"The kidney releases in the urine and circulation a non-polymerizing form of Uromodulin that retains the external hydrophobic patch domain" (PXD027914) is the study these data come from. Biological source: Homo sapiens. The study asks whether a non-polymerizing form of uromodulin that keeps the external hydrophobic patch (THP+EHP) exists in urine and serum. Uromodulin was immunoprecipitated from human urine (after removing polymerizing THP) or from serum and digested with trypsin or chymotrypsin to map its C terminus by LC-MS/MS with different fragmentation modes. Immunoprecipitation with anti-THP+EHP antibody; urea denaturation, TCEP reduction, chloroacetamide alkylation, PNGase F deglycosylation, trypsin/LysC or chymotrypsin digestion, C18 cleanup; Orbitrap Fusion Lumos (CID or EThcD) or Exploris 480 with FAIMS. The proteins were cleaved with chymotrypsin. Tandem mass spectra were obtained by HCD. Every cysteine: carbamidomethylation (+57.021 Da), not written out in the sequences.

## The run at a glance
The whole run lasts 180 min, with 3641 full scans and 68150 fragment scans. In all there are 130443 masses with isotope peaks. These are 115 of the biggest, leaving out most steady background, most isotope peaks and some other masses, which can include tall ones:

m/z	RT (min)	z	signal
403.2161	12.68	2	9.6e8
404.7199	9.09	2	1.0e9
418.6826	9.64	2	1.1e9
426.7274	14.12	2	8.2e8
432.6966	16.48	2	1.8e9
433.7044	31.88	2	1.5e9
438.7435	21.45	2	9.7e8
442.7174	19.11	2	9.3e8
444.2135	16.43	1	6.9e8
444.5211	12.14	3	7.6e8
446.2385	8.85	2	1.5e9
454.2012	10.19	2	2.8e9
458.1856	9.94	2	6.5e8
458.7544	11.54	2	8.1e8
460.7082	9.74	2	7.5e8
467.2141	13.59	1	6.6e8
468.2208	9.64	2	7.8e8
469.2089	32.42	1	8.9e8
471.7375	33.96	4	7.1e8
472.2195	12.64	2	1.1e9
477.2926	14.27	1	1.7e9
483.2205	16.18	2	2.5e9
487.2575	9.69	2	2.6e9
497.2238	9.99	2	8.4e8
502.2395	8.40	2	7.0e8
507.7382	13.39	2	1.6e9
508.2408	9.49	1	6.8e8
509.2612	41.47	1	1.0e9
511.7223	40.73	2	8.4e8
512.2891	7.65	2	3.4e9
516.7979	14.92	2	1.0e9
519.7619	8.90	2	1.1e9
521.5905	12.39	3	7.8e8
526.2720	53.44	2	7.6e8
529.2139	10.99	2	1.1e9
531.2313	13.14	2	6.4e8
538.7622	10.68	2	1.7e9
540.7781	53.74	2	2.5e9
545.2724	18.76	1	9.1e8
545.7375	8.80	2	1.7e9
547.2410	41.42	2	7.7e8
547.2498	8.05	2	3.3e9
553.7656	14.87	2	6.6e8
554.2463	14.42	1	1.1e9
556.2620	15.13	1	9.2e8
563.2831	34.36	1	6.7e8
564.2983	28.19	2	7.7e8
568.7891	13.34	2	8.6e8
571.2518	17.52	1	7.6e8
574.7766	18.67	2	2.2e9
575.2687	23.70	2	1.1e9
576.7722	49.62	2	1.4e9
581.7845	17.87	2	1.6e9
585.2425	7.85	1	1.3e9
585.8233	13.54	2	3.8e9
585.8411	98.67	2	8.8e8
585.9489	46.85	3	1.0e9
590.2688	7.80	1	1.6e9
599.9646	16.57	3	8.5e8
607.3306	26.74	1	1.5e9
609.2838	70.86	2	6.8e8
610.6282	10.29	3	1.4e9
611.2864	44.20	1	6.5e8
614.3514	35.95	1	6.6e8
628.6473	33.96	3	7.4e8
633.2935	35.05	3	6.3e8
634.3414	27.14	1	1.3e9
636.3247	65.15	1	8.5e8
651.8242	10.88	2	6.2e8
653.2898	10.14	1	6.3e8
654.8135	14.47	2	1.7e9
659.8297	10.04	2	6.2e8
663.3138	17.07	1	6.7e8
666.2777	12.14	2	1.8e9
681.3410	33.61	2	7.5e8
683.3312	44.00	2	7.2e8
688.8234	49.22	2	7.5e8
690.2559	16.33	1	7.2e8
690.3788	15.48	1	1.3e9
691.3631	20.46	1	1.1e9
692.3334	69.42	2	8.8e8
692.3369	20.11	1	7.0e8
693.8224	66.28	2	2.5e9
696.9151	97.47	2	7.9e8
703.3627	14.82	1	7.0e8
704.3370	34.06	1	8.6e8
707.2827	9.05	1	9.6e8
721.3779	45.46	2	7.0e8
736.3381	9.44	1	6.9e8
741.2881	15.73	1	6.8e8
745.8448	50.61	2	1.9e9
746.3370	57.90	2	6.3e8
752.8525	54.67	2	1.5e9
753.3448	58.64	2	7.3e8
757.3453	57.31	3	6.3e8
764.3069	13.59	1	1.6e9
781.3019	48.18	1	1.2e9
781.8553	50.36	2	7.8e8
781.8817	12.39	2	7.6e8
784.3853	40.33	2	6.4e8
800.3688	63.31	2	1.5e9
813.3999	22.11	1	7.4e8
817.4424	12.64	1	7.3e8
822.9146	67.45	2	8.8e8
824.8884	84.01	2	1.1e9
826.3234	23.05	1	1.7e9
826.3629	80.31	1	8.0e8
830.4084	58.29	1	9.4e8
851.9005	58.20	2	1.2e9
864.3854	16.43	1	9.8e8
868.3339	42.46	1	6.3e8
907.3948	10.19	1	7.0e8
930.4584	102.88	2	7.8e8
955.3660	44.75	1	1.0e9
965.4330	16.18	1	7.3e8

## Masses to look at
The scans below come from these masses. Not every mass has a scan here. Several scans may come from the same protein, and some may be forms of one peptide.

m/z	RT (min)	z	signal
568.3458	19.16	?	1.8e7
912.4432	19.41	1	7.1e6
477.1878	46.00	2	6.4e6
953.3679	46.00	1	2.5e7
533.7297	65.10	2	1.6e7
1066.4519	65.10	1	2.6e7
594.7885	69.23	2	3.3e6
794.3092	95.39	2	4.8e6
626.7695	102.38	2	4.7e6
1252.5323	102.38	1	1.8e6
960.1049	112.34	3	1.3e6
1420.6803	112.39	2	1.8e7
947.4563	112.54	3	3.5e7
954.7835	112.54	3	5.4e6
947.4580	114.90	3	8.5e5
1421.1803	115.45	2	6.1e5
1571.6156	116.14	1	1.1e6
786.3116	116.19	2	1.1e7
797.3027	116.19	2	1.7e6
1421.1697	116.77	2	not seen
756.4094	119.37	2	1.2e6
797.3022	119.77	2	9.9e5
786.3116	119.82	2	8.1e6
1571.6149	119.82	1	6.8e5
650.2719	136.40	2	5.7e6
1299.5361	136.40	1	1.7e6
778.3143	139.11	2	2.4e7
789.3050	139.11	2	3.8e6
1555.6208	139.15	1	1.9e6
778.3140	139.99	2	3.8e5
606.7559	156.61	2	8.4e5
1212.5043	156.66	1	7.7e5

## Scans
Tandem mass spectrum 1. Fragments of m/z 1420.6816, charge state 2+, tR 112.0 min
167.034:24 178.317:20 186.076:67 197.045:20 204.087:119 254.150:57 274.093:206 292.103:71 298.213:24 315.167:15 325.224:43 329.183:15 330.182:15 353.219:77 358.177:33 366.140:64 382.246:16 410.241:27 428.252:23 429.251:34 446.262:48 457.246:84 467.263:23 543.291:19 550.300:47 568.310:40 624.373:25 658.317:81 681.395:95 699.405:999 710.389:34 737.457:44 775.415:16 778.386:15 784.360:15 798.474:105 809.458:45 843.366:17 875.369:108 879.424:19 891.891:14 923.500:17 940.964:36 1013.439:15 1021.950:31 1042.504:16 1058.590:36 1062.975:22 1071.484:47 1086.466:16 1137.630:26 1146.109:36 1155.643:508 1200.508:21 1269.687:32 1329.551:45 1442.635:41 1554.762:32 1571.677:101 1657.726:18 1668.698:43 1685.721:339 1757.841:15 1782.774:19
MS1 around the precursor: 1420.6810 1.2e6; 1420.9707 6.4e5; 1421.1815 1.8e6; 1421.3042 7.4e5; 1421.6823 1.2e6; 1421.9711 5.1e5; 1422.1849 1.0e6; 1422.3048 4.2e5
Peak annotations:
y5	446.26
y8	699.41
y9	798.47
y11	1058.59
y12	1155.64
y13	1269.69
b5	543.29
b6	658.32
b8	875.37
b10	1086.47
b11	1200.51
b12	1329.55
b13	1442.64
b14	1571.68
b15	1685.72
b15²⁺	843.37
b16	1782.77
b16²⁺	891.89
b18²⁺	1021.95
b19²⁺	1071.48
y4-H2O	329.18
y5-H2O	428.25
y8-H2O	681.40
y12-H2O	1137.63
b15-NH3	1668.70
b18-NH3²⁺	1013.44
b19-NH3²⁺	1062.98
a15	1657.73
internal VPG	254.15
internal VGGT	315.17
internal VPGV	353.22
internal PPY	358.18
internal PGVVG	410.24
internal PPYV	457.25
internal PGVVGG	467.26
ID: IRGSEDGCPNNELENPPYVPGVVGGTL
Estimated confidence: 0.99
Protein: Lysosomal alpha-glucosidase (GAA, P10253)

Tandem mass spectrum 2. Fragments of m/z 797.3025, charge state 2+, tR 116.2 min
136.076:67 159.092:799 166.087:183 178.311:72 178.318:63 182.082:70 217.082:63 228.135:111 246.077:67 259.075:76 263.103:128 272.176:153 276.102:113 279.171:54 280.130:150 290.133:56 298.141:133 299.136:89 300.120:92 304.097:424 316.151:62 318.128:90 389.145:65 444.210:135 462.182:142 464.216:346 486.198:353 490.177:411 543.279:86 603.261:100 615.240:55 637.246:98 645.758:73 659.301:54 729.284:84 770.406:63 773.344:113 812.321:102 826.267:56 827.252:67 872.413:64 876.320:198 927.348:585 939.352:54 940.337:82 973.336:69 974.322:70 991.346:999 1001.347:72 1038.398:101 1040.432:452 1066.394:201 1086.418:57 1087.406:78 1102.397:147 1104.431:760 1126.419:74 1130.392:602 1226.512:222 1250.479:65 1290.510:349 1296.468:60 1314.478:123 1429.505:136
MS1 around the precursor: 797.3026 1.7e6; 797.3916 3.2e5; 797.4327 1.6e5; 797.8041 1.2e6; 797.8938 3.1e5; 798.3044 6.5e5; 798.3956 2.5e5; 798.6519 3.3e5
Peak annotations:
y1	166.09
y2	280.13
y4	464.22
y5	615.24
y6	729.28
y7	876.32
y8	991.35
y9	1104.43
y10	1290.51
b3	304.10
b4	490.18
b5	603.26
b9	1130.39
b11	1314.48
y2-NH3	263.10
y7-CH4SO	812.32
y8-CH4SO	927.35
y8-H2O	973.34
y8-NH3	974.32
y9-CH4SO	1040.43
y9-H2O	1086.42
y9-NH3	1087.41
y10-CH4SO	1226.51
b9-CH4SO	1066.39
b11-CH4SO	1250.48
b11-H2O	1296.47
a3	276.10
a4	462.18
a9	1102.40
internal MW-CO	290.13
internal PSN	299.14
internal MW	318.13
imm. W	159.09
ID: DGMWIDM(+15.99)NEPSNF + a sodium ion in place of a proton (+21.982 Da) (site open)
Estimated confidence: 0.90
Protein: Lysosomal alpha-glucosidase (GAA, P10253)

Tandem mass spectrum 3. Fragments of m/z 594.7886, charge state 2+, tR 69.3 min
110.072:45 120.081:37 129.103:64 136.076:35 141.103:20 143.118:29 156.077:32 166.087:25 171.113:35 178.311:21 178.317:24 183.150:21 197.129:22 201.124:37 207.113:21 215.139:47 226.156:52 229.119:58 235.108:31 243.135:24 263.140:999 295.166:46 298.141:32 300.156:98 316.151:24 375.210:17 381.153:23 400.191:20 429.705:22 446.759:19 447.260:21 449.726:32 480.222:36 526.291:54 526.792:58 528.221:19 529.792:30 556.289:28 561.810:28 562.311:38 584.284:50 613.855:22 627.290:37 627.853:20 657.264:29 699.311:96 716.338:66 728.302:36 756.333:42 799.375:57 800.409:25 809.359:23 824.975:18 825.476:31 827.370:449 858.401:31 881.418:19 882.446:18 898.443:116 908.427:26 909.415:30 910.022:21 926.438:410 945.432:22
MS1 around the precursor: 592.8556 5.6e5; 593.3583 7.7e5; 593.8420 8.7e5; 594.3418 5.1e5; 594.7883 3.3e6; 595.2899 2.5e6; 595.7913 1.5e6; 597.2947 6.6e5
Peak annotations:
y1	166.09
y2	263.14
b2	171.11
b3	300.16
b5	584.28
b6	699.31
b7	827.37
b8	926.44
b7-H2O	809.36
b8-H2O	908.43
b8-NH3	909.42
a2	143.12
a5	556.29
a7	799.38
a8	898.44
internal VP	197.13
internal HDQ	381.15
internal HDQV	480.22
internal FHDQ	528.22
imm. H	110.07
imm. F	120.08
ID: VAEFHDQVPF
Estimated confidence: 0.99
Protein: Lysosomal alpha-glucosidase (GAA, P10253)

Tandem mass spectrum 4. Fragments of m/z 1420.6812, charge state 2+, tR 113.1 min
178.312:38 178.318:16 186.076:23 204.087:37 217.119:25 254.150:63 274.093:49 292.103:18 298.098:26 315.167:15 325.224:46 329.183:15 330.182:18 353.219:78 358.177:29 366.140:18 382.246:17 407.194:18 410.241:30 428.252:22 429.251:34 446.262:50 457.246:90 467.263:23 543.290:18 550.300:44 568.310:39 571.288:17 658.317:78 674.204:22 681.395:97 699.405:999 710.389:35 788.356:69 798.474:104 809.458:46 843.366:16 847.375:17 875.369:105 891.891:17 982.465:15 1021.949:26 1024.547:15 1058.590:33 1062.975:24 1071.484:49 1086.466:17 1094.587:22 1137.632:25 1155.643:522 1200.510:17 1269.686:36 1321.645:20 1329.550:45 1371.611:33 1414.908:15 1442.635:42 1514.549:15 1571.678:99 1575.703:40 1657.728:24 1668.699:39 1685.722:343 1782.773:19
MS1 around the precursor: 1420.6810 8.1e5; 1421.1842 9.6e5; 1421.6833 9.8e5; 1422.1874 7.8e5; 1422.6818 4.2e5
The same precursor as scan 1. Recurring here: scan 1's b18²⁺, b19²⁺, y5, y8, y9, y11, y12 and y13.
Peak annotations:
y5	446.26
y8	699.41
y9	798.47
y11	1058.59
y12	1155.64
y13	1269.69
b5	543.29
b6	658.32
b8	875.37
b10	1086.47
b11	1200.51
b12	1329.55
b13	1442.64
b14	1571.68
b15	1685.72
b15²⁺	843.37
b16	1782.77
b16²⁺	891.89
b18²⁺	1021.95
b19²⁺	1071.48
y4-H2O	329.18
y5-H2O	428.25
y8-H2O	681.40
y12-H2O	1137.63
b15-NH3	1668.70
b19-NH3²⁺	1062.98
a8	847.38
a15	1657.73
internal VPG	254.15
internal VGGT	315.17
internal VPGV	353.22
internal PPY	358.18
internal PGVVG	410.24
internal PPYV	457.25
internal PGVVGG	467.26
ID: IRGSEDGCPNNELENPPYVPGVVGGTL
Estimated confidence: 0.99
Protein: Lysosomal alpha-glucosidase (GAA, P10253)

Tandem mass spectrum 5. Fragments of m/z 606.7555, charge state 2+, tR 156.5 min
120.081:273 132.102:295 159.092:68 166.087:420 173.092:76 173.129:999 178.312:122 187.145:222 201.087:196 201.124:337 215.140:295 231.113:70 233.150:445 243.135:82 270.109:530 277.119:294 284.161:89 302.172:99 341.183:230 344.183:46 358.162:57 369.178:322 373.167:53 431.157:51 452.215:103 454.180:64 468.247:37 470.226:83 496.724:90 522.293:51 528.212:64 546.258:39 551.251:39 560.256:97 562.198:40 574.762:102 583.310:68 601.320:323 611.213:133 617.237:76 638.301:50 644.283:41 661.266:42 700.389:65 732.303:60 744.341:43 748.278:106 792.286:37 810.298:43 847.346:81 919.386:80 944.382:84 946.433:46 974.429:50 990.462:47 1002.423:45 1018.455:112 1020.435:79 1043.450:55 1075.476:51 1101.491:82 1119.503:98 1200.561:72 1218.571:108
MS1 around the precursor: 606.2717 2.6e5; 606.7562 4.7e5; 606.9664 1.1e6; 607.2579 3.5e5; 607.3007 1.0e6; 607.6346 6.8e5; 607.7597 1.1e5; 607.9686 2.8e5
Peak annotations:
y1	166.09
b2	373.17
b4	617.24
b5	748.28
b6	847.35
y2-H2O	277.12
imm. F	120.08
imm. W	159.09
ID: WWEDMVAEF
Estimated confidence: 0.90
Protein: Lysosomal alpha-glucosidase (GAA, P10253)

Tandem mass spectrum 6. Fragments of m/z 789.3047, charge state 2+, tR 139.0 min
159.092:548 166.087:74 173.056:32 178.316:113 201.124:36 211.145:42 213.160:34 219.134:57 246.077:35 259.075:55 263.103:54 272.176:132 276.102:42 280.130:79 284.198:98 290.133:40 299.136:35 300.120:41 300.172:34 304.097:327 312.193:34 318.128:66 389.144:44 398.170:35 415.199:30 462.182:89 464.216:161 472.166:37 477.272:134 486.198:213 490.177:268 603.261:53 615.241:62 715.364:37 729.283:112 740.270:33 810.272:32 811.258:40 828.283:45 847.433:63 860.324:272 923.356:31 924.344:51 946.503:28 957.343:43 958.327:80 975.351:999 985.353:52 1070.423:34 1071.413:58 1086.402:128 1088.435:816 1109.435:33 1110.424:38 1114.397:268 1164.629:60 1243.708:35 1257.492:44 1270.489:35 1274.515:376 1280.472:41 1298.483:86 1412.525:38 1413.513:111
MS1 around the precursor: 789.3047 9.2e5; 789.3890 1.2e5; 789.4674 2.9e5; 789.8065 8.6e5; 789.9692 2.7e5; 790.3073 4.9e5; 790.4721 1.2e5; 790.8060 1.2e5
Against scan 2, the neutral mass is about 16.00 Da lighter. Shared peaks include that scan's b3, b4, b5, y1, y2, y4, y5 and y6. Shifted by that mass: that scan's b9 to 1114.40, b11 to 1298.48, y7 to 860.32, y8 to 975.35, y9 to 1088.44.
Peak annotations:
y1	166.09
y2	280.13
y4	464.22
y5	615.24
y6	729.28
y7	860.32
y8	975.35
y9	1088.44
y10	1274.52
b2	173.06
b3	304.10
b4	490.18
b5	603.26
b9	1114.40
b11	1298.48
b12	1412.53
y2-NH3	263.10
y8-H2O	957.34
y8-NH3	958.33
y9-H2O	1070.42
y9-NH3	1071.41
y10-NH3	1257.49
b4-H2O	472.17
b11-H2O	1280.47
a3	276.10
a4	462.18
a9	1086.40
a11	1270.49
internal WI-CO	272.18
internal MW-CO	290.13
internal PSN	299.14
internal WI	300.17
internal MW	318.13
internal WID	415.20
imm. W	159.09
ID: DGMWIDMNEPSNF with a sodium ion in place of a proton (+21.982 Da) (unlocalised)
Estimated confidence: 0.90
Protein: Lysosomal alpha-glucosidase (GAA, P10253)

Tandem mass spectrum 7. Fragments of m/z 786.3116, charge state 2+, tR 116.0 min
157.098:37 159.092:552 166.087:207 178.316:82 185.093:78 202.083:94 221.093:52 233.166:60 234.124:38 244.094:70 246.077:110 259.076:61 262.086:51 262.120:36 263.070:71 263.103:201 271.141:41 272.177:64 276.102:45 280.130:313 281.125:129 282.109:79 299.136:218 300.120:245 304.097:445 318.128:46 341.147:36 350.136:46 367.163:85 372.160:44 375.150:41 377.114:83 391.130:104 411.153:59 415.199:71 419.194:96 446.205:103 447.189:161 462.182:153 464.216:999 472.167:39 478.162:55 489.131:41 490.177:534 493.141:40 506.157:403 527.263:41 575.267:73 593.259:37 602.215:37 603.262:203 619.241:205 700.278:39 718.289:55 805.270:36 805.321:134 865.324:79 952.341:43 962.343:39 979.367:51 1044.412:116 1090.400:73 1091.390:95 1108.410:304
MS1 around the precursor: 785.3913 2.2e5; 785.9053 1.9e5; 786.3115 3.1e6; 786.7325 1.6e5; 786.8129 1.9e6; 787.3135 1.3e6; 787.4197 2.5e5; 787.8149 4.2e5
Compared with scan 2, the neutral mass is about 21.98 Da lighter. Recurring here: scan 2's b3, b4, b5, y1, y2 and y4. Shifted by that mass: scan 2's b9 to 1108.41, y5 to 593.26.
Peak annotations:
y1	166.09
y2	280.13
y3	367.16
y4	464.22
y5	593.26
b3	304.10
b4	490.18
b5	603.26
b6	718.29
b7	865.32
b8	979.37
b9	1108.41
y2-H2O	262.12
y2-NH3	263.10
y3-NH3	350.14
y4-H2O	446.21
y4-NH3	447.19
y8-NH3	952.34
b4-H2O	472.17
b6-H2O	700.28
b8-NH3	962.34
b9-CH4SO	1044.41
b9-H2O	1090.40
b9-NH3	1091.39
a3	276.10
a4	462.18
a5	575.27
internal PS-CO	157.10
internal PS	185.09
internal SN	202.08
internal NE	244.09
internal M(+15.99)N	262.09
internal DM(+15.99)	263.07
internal PSN-H2O	281.13
internal PSN	299.14
internal MW	318.13
internal NEP	341.15
internal GMW	375.15
internal DM(+15.99)N	377.11
internal M(+15.99)NE	391.13
internal WID	415.20
internal DM(+15.99)NE	506.16
imm. W	159.09
ID: DGMWIDM(+15.99)NEPSNF
Estimated confidence: 0.99
Protein: Lysosomal alpha-glucosidase (GAA, P10253)

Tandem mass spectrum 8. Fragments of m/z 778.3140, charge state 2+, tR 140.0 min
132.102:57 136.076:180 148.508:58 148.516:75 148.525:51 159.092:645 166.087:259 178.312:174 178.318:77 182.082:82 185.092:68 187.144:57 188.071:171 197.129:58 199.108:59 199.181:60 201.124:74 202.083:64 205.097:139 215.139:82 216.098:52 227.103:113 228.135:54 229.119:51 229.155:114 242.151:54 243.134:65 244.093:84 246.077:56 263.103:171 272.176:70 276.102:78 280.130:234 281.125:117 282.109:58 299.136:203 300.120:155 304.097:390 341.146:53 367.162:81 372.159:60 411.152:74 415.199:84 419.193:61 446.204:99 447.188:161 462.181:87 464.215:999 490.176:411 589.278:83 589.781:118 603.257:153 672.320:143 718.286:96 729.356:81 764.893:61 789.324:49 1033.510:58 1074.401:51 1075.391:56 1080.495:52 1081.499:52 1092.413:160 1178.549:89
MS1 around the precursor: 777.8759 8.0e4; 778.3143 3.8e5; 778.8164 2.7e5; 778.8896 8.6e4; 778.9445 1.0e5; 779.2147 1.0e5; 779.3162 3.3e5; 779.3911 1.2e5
Against scan 7, the neutral mass is about 16.00 Da lighter. Shared peaks include that scan's b3, b4, b5, b6, y1, y2, y3 and y4. Shifted by that mass: that scan's b9 to 1092.41.
Peak annotations:
y1	166.09
y2	280.13
y3	367.16
y4	464.22
b3	304.10
b4	490.18
b5	603.26
b6	718.29
b9	1092.41
y2-NH3	263.10
y4-H2O	446.20
y4-NH3	447.19
b9-H2O	1074.40
b9-NH3	1075.39
a3	276.10
a4	462.18
internal PS	185.09
internal EP-CO	199.11
internal ID-CO	201.12
internal SN	202.08
internal NE-CO	216.10
internal EP	227.10
internal ID	229.12
internal NE	244.09
internal PSN-H2O	281.13
internal PSN	299.14
internal NEP	341.15
internal WID	415.20
imm. W	159.09
ID: DGMWIDMNEPSNF
Estimated confidence: 0.99
Protein: Lysosomal alpha-glucosidase (GAA, P10253)

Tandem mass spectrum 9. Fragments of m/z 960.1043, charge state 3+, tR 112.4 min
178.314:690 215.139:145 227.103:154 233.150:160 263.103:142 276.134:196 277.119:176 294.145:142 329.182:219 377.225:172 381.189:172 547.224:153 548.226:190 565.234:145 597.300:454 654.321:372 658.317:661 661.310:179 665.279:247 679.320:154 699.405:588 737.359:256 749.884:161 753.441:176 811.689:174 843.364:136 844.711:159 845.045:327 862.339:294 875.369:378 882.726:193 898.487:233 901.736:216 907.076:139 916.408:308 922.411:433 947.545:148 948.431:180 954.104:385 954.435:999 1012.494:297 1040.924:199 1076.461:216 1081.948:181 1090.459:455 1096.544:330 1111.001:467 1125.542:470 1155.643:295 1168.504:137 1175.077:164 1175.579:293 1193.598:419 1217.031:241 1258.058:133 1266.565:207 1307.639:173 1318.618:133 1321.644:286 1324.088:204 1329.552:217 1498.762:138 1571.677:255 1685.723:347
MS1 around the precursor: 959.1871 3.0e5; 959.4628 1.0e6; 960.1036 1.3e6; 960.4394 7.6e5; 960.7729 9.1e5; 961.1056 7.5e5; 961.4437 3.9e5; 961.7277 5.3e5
Peak annotations: -
ID: no peptide assigned

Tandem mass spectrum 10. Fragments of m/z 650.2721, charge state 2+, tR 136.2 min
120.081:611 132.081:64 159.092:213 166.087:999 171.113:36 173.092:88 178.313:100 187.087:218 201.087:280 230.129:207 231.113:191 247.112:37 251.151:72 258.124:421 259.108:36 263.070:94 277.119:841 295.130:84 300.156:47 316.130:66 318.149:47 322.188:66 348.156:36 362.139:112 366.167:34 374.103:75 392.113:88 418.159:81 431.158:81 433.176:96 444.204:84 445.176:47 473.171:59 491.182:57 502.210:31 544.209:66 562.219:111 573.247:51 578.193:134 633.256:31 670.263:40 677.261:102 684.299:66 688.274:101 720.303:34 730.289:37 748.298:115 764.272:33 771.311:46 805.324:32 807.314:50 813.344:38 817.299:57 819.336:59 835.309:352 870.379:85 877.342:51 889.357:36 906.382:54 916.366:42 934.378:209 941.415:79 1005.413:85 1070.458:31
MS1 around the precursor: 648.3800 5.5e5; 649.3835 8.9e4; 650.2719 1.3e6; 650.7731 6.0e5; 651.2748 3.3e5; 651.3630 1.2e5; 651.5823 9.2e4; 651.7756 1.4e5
Against scan 5, the neutral mass is about 87.03 Da heavier. Recurring here: scan 5's y1. Shifted by that mass: scan 5's b5 to 835.31 (b6 here), b6 to 934.38 (b7 here).
Peak annotations:
y1	166.09
y2	295.13
y3	366.17
b2	258.12
b3	444.20
b4	573.25
b5	688.27
b6	835.31
b7	934.38
b8	1005.41
y2-H2O	277.12
y3-H2O	348.16
b5-H2O	670.26
b6-CH4SO	771.31
b6-H2O	817.30
b7-CH4SO	870.38
b7-H2O	916.37
b8-CH4SO	941.42
b9-CH4SO	1070.46
a2	230.13
a6	807.31
a7	906.38
internal VA	171.11
internal AE-CO	173.09
internal AE	201.09
internal M(+15.99)V	247.11
internal DM(+15.99)	263.07
internal VAE	300.16
internal WE	316.13
internal M(+15.99)VA	318.15
internal DM(+15.99)V	362.14
internal EDM(+15.99)-H2O	374.10
internal EDM(+15.99)	392.11
internal WED	431.16
internal DM(+15.99)VA	433.18
internal EDM(+15.99)V	491.18
internal WWE	502.21
internal WEDM(+15.99)	578.19
imm. F	120.08
imm. W	159.09
ID: AWWEDM(+15.99)VAEF
Estimated confidence: 0.99
Protein: Lysosomal alpha-glucosidase (GAA, P10253)

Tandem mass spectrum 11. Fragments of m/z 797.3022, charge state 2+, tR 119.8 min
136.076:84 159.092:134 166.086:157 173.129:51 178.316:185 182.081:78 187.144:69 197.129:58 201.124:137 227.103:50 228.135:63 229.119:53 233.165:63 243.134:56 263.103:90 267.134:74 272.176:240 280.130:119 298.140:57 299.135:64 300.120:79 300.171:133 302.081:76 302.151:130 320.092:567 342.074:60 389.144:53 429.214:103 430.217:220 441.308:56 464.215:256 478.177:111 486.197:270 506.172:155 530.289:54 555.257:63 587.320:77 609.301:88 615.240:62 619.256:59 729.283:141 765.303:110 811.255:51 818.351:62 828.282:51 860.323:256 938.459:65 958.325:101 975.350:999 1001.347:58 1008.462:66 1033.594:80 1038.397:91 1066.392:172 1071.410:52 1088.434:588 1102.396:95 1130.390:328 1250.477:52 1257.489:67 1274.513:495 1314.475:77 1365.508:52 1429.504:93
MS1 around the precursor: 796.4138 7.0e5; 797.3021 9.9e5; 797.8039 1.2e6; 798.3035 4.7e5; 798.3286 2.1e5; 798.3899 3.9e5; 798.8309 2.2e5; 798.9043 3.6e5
The same precursor as scan 2, but 4 min later. A modification may sit on another residue here, which would move the fragments between the two sites. The peaks in common include that scan's b9, b11, y1, y2, y4, y5 and y6.
Peak annotations:
y1	166.09
y2	280.13
y4	464.22
y5	615.24
y6	729.28
y7	860.32
y8	975.35
y9	1088.43
y10	1274.51
b3	320.09
b4	506.17
b5	619.26
b9	1130.39
b11	1314.48
y2-NH3	263.10
y8-NH3	958.33
y9-NH3	1071.41
y10-NH3	1257.49
b3-H2O	302.08
b5-CH4SO	555.26
b9-CH4SO	1066.39
b11-CH4SO	1250.48
a4	478.18
a9	1102.40
p-CH4SO²⁺	765.30
internal ID-CO	201.12
internal ID	229.12
internal WI-CO	272.18
internal PSN	299.14
internal WI	300.17
imm. W	159.09
ID: DGM(+15.99)WIDMNEPSNF and a sodium ion in place of a proton (+21.982 Da), position not fixed by the fragments
Estimated confidence: 0.90
Protein: Lysosomal alpha-glucosidase (GAA, P10253)

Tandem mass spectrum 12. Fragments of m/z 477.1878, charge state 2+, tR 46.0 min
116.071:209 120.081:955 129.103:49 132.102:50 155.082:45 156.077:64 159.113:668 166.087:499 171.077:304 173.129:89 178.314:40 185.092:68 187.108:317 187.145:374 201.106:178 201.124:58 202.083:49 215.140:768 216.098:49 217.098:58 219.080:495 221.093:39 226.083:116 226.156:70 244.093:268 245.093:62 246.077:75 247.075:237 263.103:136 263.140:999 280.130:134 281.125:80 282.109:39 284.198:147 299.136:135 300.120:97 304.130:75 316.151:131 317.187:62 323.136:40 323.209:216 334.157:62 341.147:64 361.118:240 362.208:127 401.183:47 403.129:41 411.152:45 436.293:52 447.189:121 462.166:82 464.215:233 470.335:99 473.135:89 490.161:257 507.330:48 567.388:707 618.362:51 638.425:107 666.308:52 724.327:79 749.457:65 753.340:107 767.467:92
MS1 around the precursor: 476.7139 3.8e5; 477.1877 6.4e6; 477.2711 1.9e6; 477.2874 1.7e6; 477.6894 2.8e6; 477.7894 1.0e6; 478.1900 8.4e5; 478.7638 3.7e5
Relative to scan 8, this peptide measures about 602.25 Da lighter. The peaks in common include scan 8's y1, y2 and y4. Shifted by that mass: that scan's b9 to 490.16 (b4 here).
Peak annotations:
y1	166.09
y2	280.13
y4	464.22
b2	247.08
b3	361.12
b4	490.16
y2-NH3	263.10
y4-NH3	447.19
b4-NH3	473.14
a2	219.08
a4	462.17
internal PSN-H2O	281.13
internal PSN	299.14
internal NEP-H2O	323.14
internal NEP	341.15
imm. F	120.08
ID: DMNEPSNF
Estimated confidence: 0.99
Protein: Lysosomal alpha-glucosidase (GAA, P10253) (or a close relative)

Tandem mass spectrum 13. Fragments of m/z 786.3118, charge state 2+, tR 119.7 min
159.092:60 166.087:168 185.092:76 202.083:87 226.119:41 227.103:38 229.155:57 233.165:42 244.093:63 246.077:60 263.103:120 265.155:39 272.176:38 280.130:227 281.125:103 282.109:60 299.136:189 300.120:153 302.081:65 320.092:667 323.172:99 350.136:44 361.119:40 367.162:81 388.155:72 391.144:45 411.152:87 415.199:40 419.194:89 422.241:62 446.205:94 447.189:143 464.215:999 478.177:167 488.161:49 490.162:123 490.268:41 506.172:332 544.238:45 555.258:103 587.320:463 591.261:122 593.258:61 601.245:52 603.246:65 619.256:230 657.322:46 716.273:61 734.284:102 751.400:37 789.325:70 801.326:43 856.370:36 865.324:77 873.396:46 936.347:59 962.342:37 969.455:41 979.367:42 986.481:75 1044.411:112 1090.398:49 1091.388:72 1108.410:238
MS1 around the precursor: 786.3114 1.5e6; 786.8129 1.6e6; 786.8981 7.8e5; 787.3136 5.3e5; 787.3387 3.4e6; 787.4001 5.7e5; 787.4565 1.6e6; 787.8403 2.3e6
The same precursor as scan 7, but 4 min later. A modification may sit on another residue here, which would move the fragments between the two sites. The peaks in common include scan 7's b7, b8, b9, y1, y2, y3, y4 and y5.
Peak annotations:
y1	166.09
y2	280.13
y3	367.16
y4	464.22
y5	593.26
b3	320.09
b4	506.17
b5	619.26
b6	734.28
b7	865.32
b8	979.37
b9	1108.41
y2-NH3	263.10
y3-NH3	350.14
y4-H2O	446.21
y4-NH3	447.19
y8-NH3	936.35
b3-H2O	302.08
b4-H2O	488.16
b5-CH4SO	555.26
b5-H2O	601.25
b6-H2O	716.27
b7-CH4SO	801.33
b8-NH3	962.34
b9-CH4SO	1044.41
b9-H2O	1090.40
b9-NH3	1091.39
a4	478.18
a5	591.26
internal PS	185.09
internal SN	202.08
internal EP	227.10
internal NE	244.09
internal PSN-H2O	281.13
internal PSN	299.14
internal DMN	361.12
internal GM(+15.99)W	391.14
internal WID	415.20
internal DMNE	490.16
imm. W	159.09
ID: DGM(+15.99)WIDMNEPSNF
Estimated confidence: 0.99
Protein: Lysosomal alpha-glucosidase (GAA, P10253)

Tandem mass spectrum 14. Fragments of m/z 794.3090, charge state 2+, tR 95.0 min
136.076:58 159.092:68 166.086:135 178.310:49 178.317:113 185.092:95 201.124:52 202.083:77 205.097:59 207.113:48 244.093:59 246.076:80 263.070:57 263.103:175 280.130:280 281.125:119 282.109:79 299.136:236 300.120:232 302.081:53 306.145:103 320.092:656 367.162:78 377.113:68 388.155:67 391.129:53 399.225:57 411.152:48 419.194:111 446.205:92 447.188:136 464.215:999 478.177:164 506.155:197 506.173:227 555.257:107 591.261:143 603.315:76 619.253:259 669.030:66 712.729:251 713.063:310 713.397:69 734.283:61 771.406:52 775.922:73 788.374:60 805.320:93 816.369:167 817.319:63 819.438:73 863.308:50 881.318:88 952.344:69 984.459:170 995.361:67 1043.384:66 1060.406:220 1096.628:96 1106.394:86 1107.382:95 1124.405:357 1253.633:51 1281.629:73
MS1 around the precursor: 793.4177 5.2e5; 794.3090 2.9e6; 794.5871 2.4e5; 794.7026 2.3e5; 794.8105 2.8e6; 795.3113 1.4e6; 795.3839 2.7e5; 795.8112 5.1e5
Against scan 13, this peptide measures about 15.99 Da heavier. The peaks in common include scan 13's b3, b4, b5, b6, y1, y2, y3 and y4. Moved by the same mass: that scan's b7 to 881.32, b8 to 995.36, b9 to 1124.41.
Peak annotations:
y1	166.09
y2	280.13
y3	367.16
y4	464.22
b3	320.09
b4	506.17
b5	619.25
b6	734.28
b7	881.32
b8	995.36
b9	1124.41
y2-NH3	263.10
y4-H2O	446.21
y4-NH3	447.19
y8-NH3	952.34
b3-H2O	302.08
b5-CH4SO	555.26
b7-CH4SO	817.32
b7-H2O	863.31
b9-CH4SO	1060.41
b9-H2O	1106.39
b9-NH3	1107.38
a4	478.18
a5	591.26
internal PS	185.09
internal SN	202.08
internal NE	244.09
internal DM(+15.99)	263.07
internal PSN-H2O	281.13
internal PSN	299.14
internal DM(+15.99)N	377.11
internal M(+15.99)NE	391.13
internal DM(+15.99)NE	506.16
imm. W	159.09
ID: DGM(+15.99)WIDM(+15.99)NEPSNF
Estimated confidence: 0.99
Protein: Lysosomal alpha-glucosidase (GAA, P10253)

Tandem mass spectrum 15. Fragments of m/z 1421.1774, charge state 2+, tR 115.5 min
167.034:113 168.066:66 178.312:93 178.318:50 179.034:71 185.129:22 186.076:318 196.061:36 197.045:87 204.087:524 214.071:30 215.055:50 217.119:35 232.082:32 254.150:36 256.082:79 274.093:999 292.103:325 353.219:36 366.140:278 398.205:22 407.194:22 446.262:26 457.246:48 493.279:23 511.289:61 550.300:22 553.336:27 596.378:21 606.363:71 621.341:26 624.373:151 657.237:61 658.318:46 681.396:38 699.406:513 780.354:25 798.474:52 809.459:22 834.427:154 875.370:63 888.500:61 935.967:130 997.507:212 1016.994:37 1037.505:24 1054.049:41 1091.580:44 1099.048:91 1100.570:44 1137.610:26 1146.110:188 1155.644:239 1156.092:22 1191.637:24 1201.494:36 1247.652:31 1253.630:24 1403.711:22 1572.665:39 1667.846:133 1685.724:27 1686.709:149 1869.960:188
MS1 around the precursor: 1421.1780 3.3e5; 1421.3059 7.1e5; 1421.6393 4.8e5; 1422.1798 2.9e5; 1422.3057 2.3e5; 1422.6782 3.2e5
Relative to scan 1, the neutral mass is about 0.99 Da heavier. Recurring here: that scan's b6, b8, y5, y8, y9 and y12. Moved by the same mass: that scan's b11 to 1201.49, b14 to 1572.67, b15 to 1686.71.
Peak annotations:
y5	446.26
y8	699.41
y9	798.47
y12	1155.64
b6	658.32
b8	875.37
b11	1201.49
b14	1572.67
b15	1686.71
y8-H2O	681.40
ID: IRGSEDGCPNN(+0.98)ELENPPYVPGVVGGTL
Estimated confidence: 0.55
Lower-ranked matches: IRGSEDGCPN(+0.98)NELENPPYVPGVVGGTL (prob. 0.30)
Protein: Lysosomal alpha-glucosidase (GAA, P10253)

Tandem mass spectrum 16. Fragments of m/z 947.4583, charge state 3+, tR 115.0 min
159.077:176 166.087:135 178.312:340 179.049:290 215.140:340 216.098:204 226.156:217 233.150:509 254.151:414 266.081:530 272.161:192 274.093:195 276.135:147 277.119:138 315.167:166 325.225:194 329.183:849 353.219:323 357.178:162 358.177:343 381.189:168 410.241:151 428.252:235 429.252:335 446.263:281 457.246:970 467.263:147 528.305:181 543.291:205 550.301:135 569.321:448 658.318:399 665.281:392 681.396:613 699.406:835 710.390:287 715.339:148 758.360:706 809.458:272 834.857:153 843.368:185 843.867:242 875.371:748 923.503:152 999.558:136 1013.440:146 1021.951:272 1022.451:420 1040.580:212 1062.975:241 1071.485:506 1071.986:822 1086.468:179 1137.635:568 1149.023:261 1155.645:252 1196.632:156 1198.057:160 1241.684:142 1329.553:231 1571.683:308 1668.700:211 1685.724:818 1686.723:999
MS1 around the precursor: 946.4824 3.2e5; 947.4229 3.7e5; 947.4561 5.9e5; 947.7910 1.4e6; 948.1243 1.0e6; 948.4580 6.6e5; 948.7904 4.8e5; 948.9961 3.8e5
The same neutral mass as scan 1, at another charge, but 3 min later. The peaks in common include that scan's b14, b15, b15²⁺, b18²⁺, b19²⁺, y5, y8 and y12.
Peak annotations:
y2	233.15
y5	446.26
y8	699.41
y12	1155.65
b5	543.29
b6	658.32
b7	715.34
b7²⁺	358.18
b8	875.37
b10	1086.47
b12	1329.55
b12²⁺	665.28
b14	1571.68
b15	1685.72
b15²⁺	843.37
b18²⁺	1021.95
b19²⁺	1071.49
b22²⁺	1198.06
y2-H2O	215.14
y3-H2O	272.16
y4-H2O	329.18
y5-H2O	428.25
y8-H2O	681.40
y11-H2O	1040.58
y12-H2O	1137.64
b15-NH3	1668.70
b15-NH3²⁺	834.86
b18-NH3²⁺	1013.44
b19-NH3²⁺	1062.98
internal GT	159.08
internal GGT	216.10
internal VPG	254.15
internal VGGT	315.17
internal VPGV	353.22
internal NEL	357.18
internal PGVVG	410.24
internal PPYV	457.25
internal PGVVGG	467.26
b15²⁺ 13C	843.87
b18²⁺ 13C	1022.45
b19²⁺ 13C	1071.99
b15 13C	1686.72
ID: IRGSEDGCPNNELENPPYVPGVVGGTL
Estimated confidence: 0.90
Protein: Lysosomal alpha-glucosidase (GAA, P10253)

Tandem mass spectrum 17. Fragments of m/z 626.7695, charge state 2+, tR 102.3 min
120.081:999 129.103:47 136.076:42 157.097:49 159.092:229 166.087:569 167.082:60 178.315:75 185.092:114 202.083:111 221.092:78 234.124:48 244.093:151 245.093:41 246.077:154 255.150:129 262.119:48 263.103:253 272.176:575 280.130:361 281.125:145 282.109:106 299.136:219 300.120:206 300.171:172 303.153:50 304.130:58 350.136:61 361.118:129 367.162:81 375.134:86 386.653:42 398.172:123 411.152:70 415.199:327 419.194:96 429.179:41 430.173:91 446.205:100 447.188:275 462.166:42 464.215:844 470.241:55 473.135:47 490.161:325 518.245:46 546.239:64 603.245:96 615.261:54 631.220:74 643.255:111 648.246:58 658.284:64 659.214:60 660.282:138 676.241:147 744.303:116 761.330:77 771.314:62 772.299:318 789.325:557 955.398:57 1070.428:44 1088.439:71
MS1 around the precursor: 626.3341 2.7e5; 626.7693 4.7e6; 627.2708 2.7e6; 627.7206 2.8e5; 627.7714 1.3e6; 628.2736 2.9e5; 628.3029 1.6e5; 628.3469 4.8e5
Compared with scan 12, the neutral mass is about 299.16 Da heavier. The peaks in common include scan 12's y1, y2 and y4. Moved by the same mass: scan 12's b2 to 546.24 (b4 here), b3 to 660.28 (b5 here), b4 to 789.33 (b6 here).
Peak annotations:
y1	166.09
y2	280.13
y3	367.16
y4	464.22
b2	300.17
b3	415.20
b4	546.24
b5	660.28
b6	789.33
y2-H2O	262.12
y2-NH3	263.10
y3-NH3	350.14
y4-H2O	446.21
y4-NH3	447.19
b5-NH3	643.26
b6-H2O	771.31
b6-NH3	772.30
b8-H2O	955.40
b9-NH3	1070.43
a2	272.18
a4	518.25
a6	761.33
internal PS-CO	157.10
internal PS-H2O	167.08
internal PS	185.09
internal SN	202.08
internal NE	244.09
internal PSN-H2O	281.13
internal PSN	299.14
internal DMN	361.12
internal MNE	375.13
internal DMNE	490.16
imm. F	120.08
imm. W	159.09
ID: WIDMNEPSNF
Estimated confidence: 0.99
Protein: Lysosomal alpha-glucosidase (GAA, P10253) (or a close relative)

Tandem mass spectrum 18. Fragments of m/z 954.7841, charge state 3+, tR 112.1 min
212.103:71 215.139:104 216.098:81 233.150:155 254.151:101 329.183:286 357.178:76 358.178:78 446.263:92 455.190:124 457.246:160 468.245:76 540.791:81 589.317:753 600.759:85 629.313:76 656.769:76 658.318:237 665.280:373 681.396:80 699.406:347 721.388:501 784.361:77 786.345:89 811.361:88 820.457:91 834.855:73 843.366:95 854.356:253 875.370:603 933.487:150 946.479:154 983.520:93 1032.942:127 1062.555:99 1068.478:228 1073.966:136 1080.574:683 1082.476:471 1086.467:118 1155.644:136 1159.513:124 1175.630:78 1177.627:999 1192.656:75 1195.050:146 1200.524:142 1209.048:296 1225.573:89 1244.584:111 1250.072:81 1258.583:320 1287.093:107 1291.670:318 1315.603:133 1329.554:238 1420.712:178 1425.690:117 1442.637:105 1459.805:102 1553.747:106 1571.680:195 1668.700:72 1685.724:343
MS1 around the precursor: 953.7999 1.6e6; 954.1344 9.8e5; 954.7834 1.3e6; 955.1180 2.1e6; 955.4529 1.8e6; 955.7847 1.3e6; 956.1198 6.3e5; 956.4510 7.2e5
Peak annotations: -
ID: not identified

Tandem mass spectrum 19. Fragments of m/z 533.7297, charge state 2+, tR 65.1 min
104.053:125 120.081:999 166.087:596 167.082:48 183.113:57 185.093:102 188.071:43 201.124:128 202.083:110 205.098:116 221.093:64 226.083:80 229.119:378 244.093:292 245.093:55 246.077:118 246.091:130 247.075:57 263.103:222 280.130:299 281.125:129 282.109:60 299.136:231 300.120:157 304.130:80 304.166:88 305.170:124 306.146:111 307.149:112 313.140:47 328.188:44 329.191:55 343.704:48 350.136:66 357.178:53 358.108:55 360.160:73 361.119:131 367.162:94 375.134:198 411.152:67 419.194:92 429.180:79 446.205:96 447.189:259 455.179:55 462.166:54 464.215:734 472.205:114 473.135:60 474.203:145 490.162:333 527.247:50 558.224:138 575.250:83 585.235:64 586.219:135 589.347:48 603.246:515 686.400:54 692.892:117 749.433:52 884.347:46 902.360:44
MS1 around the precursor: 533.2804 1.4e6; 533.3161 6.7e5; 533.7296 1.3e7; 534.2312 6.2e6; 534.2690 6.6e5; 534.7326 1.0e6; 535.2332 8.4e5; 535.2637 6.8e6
Against scan 12, this peptide measures about 113.08 Da heavier. The peaks in common include scan 12's y1, y2 and y4. Moved by the same mass: scan 12's b2 to 360.16 (b3 here), b3 to 474.20 (b4 here), b4 to 603.25 (b5 here).
Peak annotations:
y1	166.09
y2	280.13
y3	367.16
y4	464.22
b2	229.12
b3	360.16
b4	474.20
b5	603.25
y2-NH3	263.10
y3-NH3	350.14
y4-H2O	446.21
y4-NH3	447.19
y5-H2O	575.25
b5-H2O	585.24
b5-NH3	586.22
b8-NH3	884.35
a2	201.12
internal PS-H2O	167.08
internal PS	185.09
internal SN	202.08
internal NE-H2O	226.08
internal NE	244.09
internal MN	246.09
internal DM	247.08
internal PSN-H2O	281.13
internal PSN	299.14
internal DMN	361.12
internal MNE	375.13
internal DMNE	490.16
imm. M	104.05
imm. F	120.08
ID: IDMNEPSNF
Estimated confidence: 0.99
Protein: Lysosomal alpha-glucosidase (GAA, P10253) (or a close relative)

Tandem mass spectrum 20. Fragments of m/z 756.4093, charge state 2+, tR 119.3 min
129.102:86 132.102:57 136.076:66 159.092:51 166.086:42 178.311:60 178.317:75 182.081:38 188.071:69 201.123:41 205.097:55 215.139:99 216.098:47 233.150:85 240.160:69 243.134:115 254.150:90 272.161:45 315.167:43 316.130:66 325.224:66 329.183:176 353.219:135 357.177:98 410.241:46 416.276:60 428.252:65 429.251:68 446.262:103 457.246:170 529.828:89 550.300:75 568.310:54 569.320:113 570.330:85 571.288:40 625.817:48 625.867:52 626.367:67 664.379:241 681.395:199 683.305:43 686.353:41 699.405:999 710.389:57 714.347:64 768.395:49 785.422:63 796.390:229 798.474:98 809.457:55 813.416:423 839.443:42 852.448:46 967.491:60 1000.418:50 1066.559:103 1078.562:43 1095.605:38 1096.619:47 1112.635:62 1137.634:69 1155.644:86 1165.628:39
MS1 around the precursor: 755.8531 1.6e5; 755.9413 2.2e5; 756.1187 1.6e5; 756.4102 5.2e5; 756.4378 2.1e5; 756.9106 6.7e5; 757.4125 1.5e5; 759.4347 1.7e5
Against scan 4, the neutral mass is about 1328.54 Da lighter. Recurring here: scan 4's y5, y8, y9 and y12. Moved by the same mass: scan 4's b14 to 243.13 (b2 here), b15 to 357.18 (b3 here).
Peak annotations:
y1	132.10
y2	233.15
y5	446.26
y8	699.41
y9	798.47
y12	1155.64
b2	243.13
b3	357.18
b6	714.35
b7	813.42
b9	967.49
b10	1066.56
b11	1165.63
y3-H2O	272.16
y5-H2O	428.25
y8-H2O	681.40
y12-H2O	1137.63
b7-NH3	796.39
a2	215.14
a3	329.18
a6	686.35
a7	785.42
internal GGT	216.10
internal VPG	254.15
internal VGGT	315.17
internal VPGV	353.22
internal PGVVG	410.24
internal PPYV	457.25
imm. Y	136.08
ID: LENPPYVPGVVGGTL
Estimated confidence: 0.99
Protein: Lysosomal alpha-glucosidase (GAA, P10253)

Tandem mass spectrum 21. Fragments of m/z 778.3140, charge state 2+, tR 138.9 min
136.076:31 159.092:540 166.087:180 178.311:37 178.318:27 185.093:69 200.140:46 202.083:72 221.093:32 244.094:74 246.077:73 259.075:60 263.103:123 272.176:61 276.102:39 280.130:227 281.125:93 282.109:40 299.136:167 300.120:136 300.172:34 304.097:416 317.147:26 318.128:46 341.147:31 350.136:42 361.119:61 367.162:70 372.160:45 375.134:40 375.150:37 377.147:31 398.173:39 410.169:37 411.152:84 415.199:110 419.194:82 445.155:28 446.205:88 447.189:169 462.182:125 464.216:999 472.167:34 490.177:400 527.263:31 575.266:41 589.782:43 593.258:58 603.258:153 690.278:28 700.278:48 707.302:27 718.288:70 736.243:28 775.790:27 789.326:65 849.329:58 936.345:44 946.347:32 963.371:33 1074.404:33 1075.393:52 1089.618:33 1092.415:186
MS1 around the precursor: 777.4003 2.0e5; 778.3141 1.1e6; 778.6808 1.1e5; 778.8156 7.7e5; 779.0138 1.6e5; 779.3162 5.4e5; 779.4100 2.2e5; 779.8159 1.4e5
The same precursor as scan 8. Shared peaks include scan 8's b4, b5, b6, b9, y1, y2, y3 and y4.
Peak annotations:
y1	166.09
y2	280.13
y3	367.16
y4	464.22
y5	593.26
y6	707.30
b3	304.10
b4	490.18
b5	603.26
b6	718.29
b7	849.33
b8	963.37
b9	1092.42
y2-NH3	263.10
y3-NH3	350.14
y4-H2O	446.21
y4-NH3	447.19
y6-NH3	690.28
y8-NH3	936.35
b4-H2O	472.17
b6-H2O	700.28
b8-NH3	946.35
b9-H2O	1074.40
b9-NH3	1075.39
a3	276.10
a4	462.18
a5	575.27
internal PS	185.09
internal SN	202.08
internal NE	244.09
internal WI-CO	272.18
internal PSN-H2O	281.13
internal PSN	299.14
internal WI	300.17
internal MW	318.13
internal NEP	341.15
internal DMN	361.12
internal MNE	375.13
internal GMW	375.15
internal WID	415.20
imm. W	159.09
ID: DGMWIDMNEPSNF
Estimated confidence: 0.99
Protein: Lysosomal alpha-glucosidase (GAA, P10253)

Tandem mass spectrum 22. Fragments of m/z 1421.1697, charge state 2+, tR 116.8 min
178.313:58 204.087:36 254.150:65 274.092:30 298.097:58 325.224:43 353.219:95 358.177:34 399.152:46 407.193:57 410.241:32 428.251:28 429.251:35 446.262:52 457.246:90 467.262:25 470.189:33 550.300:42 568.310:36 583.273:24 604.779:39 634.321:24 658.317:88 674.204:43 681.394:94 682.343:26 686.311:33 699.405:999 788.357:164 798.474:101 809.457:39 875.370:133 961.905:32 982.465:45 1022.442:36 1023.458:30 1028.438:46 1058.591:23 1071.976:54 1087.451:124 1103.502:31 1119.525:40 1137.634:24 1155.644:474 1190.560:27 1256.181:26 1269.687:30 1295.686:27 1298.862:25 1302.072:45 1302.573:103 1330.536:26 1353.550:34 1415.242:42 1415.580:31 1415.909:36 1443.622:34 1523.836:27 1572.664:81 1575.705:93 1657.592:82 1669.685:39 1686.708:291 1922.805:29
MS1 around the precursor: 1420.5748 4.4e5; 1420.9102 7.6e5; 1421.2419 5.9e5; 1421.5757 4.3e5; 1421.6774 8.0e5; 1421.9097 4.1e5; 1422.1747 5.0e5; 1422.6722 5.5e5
Relative to scan 16, this peptide measures about 0.97 Da heavier. Shared peaks include scan 16's b6, b8, y5, y8 and y12. Shifted by that mass, divided by the ion's charge: that scan's b10 to 1087.45, b12 to 1330.54, b14 to 1572.66, b15 to 1686.71, b18²⁺ to 1022.44.
Peak annotations:
y5	446.26
y8	699.41
y9	798.47
y11	1058.59
y12	1155.64
y13	1269.69
b6	658.32
b8	875.37
b10	1087.45
b12	1330.54
b13	1443.62
b14	1572.66
b15	1686.71
b18²⁺	1022.44
b19²⁺	1071.98
y5-H2O	428.25
y8-H2O	681.39
y12-H2O	1137.63
b15-NH3	1669.69
internal VPG	254.15
internal VPGV	353.22
internal PPY	358.18
internal PGVVG	410.24
internal PPYV	457.25
internal PGVVGG	467.26
ID: IRGSEDGCPN(+0.98)NELENPPYVPGVVGGTL
Estimated confidence: 0.85
Protein: Lysosomal alpha-glucosidase (GAA, P10253)

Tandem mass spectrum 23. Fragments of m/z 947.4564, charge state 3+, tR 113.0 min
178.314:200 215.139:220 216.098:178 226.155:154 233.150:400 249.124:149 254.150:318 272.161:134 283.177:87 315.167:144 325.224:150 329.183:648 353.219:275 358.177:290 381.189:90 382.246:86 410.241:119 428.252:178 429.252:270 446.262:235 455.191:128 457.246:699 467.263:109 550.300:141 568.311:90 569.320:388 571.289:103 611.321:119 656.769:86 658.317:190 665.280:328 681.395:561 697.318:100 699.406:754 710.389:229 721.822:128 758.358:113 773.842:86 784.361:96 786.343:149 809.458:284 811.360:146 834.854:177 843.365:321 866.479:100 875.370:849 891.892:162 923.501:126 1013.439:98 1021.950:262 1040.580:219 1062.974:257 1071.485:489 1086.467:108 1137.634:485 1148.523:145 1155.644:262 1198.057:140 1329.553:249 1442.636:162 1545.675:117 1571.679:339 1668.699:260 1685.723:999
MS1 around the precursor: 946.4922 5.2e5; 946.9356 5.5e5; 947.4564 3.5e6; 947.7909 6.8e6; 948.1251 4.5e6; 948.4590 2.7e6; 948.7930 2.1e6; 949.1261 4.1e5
Same neutral mass as scan 4, in a different charge state and at about the same time. Recurring here: that scan's b15, b15²⁺, b16²⁺, b18²⁺, b19²⁺, y5, y8 and y12.
Peak annotations:
y2	233.15
y5	446.26
y8	699.41
y12	1155.64
b6	658.32
b7²⁺	358.18
b8	875.37
b10	1086.47
b12	1329.55
b12²⁺	665.28
b13	1442.64
b13²⁺	721.82
b14	1571.68
b14²⁺	786.34
b15	1685.72
b15²⁺	843.37
b16²⁺	891.89
b18²⁺	1021.95
b19²⁺	1071.49
b21²⁺	1148.52
b22²⁺	1198.06
y2-H2O	215.14
y3-H2O	272.16
y4-H2O	329.18
y5-H2O	428.25
y8-H2O	681.40
y11-H2O	1040.58
y12-H2O	1137.63
b12-NH3²⁺	656.77
b15-NH3	1668.70
b15-NH3²⁺	834.85
b18-NH3²⁺	1013.44
b19-NH3²⁺	1062.97
internal GGT	216.10
internal VPG	254.15
internal VGGT	315.17
internal VPGV	353.22
internal PGVVG	410.24
internal PNNE	455.19
internal PPYV	457.25
internal PGVVGG	467.26
internal PPYVPG	611.32
internal PNNELE	697.32
ID: IRGSEDGCPNNELENPPYVPGVVGGTL
Estimated confidence: 0.99
Protein: Lysosomal alpha-glucosidase (GAA, P10253)

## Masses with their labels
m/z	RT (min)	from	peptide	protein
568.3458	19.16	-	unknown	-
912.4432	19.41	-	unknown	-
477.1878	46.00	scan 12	DMNEPSNF	GAA (or a close relative)
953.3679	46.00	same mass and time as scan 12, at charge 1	DMNEPSNF	GAA (or a close relative)
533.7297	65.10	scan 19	IDMNEPSNF	GAA (or a close relative)
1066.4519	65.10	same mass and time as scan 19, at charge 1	IDMNEPSNF	GAA (or a close relative)
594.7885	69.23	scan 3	VAEFHDQVPF	GAA
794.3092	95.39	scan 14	DGM(+15.99)WIDM(+15.99)NEPSNF	GAA
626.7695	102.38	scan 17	WIDMNEPSNF	GAA (or a close relative)
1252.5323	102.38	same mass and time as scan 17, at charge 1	WIDMNEPSNF	GAA (or a close relative)
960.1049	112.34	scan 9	unknown	-
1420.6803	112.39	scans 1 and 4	IRGSEDGCPNNELENPPYVPGVVGGTL	GAA
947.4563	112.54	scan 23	IRGSEDGCPNNELENPPYVPGVVGGTL	GAA
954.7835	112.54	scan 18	unknown	-
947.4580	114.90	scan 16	IRGSEDGCPNNELENPPYVPGVVGGTL	GAA
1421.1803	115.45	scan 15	IRGSEDGCPNN(+0.98)ELENPPYVPGVVGGTL (site uncertain)	GAA
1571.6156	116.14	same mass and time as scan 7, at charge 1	DGMWIDM(+15.99)NEPSNF	GAA
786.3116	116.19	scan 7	DGMWIDM(+15.99)NEPSNF	GAA
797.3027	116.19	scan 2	DGMWIDM(+15.99)NEPSNF with a sodium ion in place of a proton (+21.982 Da) (unlocalised)	GAA
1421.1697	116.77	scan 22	IRGSEDGCPN(+0.98)NELENPPYVPGVVGGTL	GAA
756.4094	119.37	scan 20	LENPPYVPGVVGGTL	GAA
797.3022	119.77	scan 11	DGM(+15.99)WIDMNEPSNF, carrying a sodium ion in place of a proton (+21.982 Da) at an undetermined site	GAA
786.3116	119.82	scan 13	DGM(+15.99)WIDMNEPSNF	GAA
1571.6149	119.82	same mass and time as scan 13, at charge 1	DGM(+15.99)WIDMNEPSNF	GAA
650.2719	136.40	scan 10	AWWEDM(+15.99)VAEF	GAA
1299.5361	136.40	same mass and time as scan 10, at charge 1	AWWEDM(+15.99)VAEF	GAA
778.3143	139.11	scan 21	DGMWIDMNEPSNF	GAA
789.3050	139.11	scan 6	DGMWIDMNEPSNF, carrying a sodium ion in place of a proton (+21.982 Da) at an undetermined site	GAA
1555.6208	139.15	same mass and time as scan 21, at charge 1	DGMWIDMNEPSNF	GAA
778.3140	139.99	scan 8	DGMWIDMNEPSNF	GAA
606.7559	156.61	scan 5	WWEDMVAEF	GAA
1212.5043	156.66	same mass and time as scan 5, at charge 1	WWEDMVAEF	GAA

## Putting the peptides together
- Scans 1, 2, 3, 4, 5, 6, 7, 8, 10, 11, 12, 13, 14, 15, 16, 17, 19, 20, 21, 22 and 23: 9 peptides of Lysosomal alpha-glucosidase (GAA, P10253). These scans cover residues 497-552 of its 952 residues. 3 of the peptides could also come from a close relative.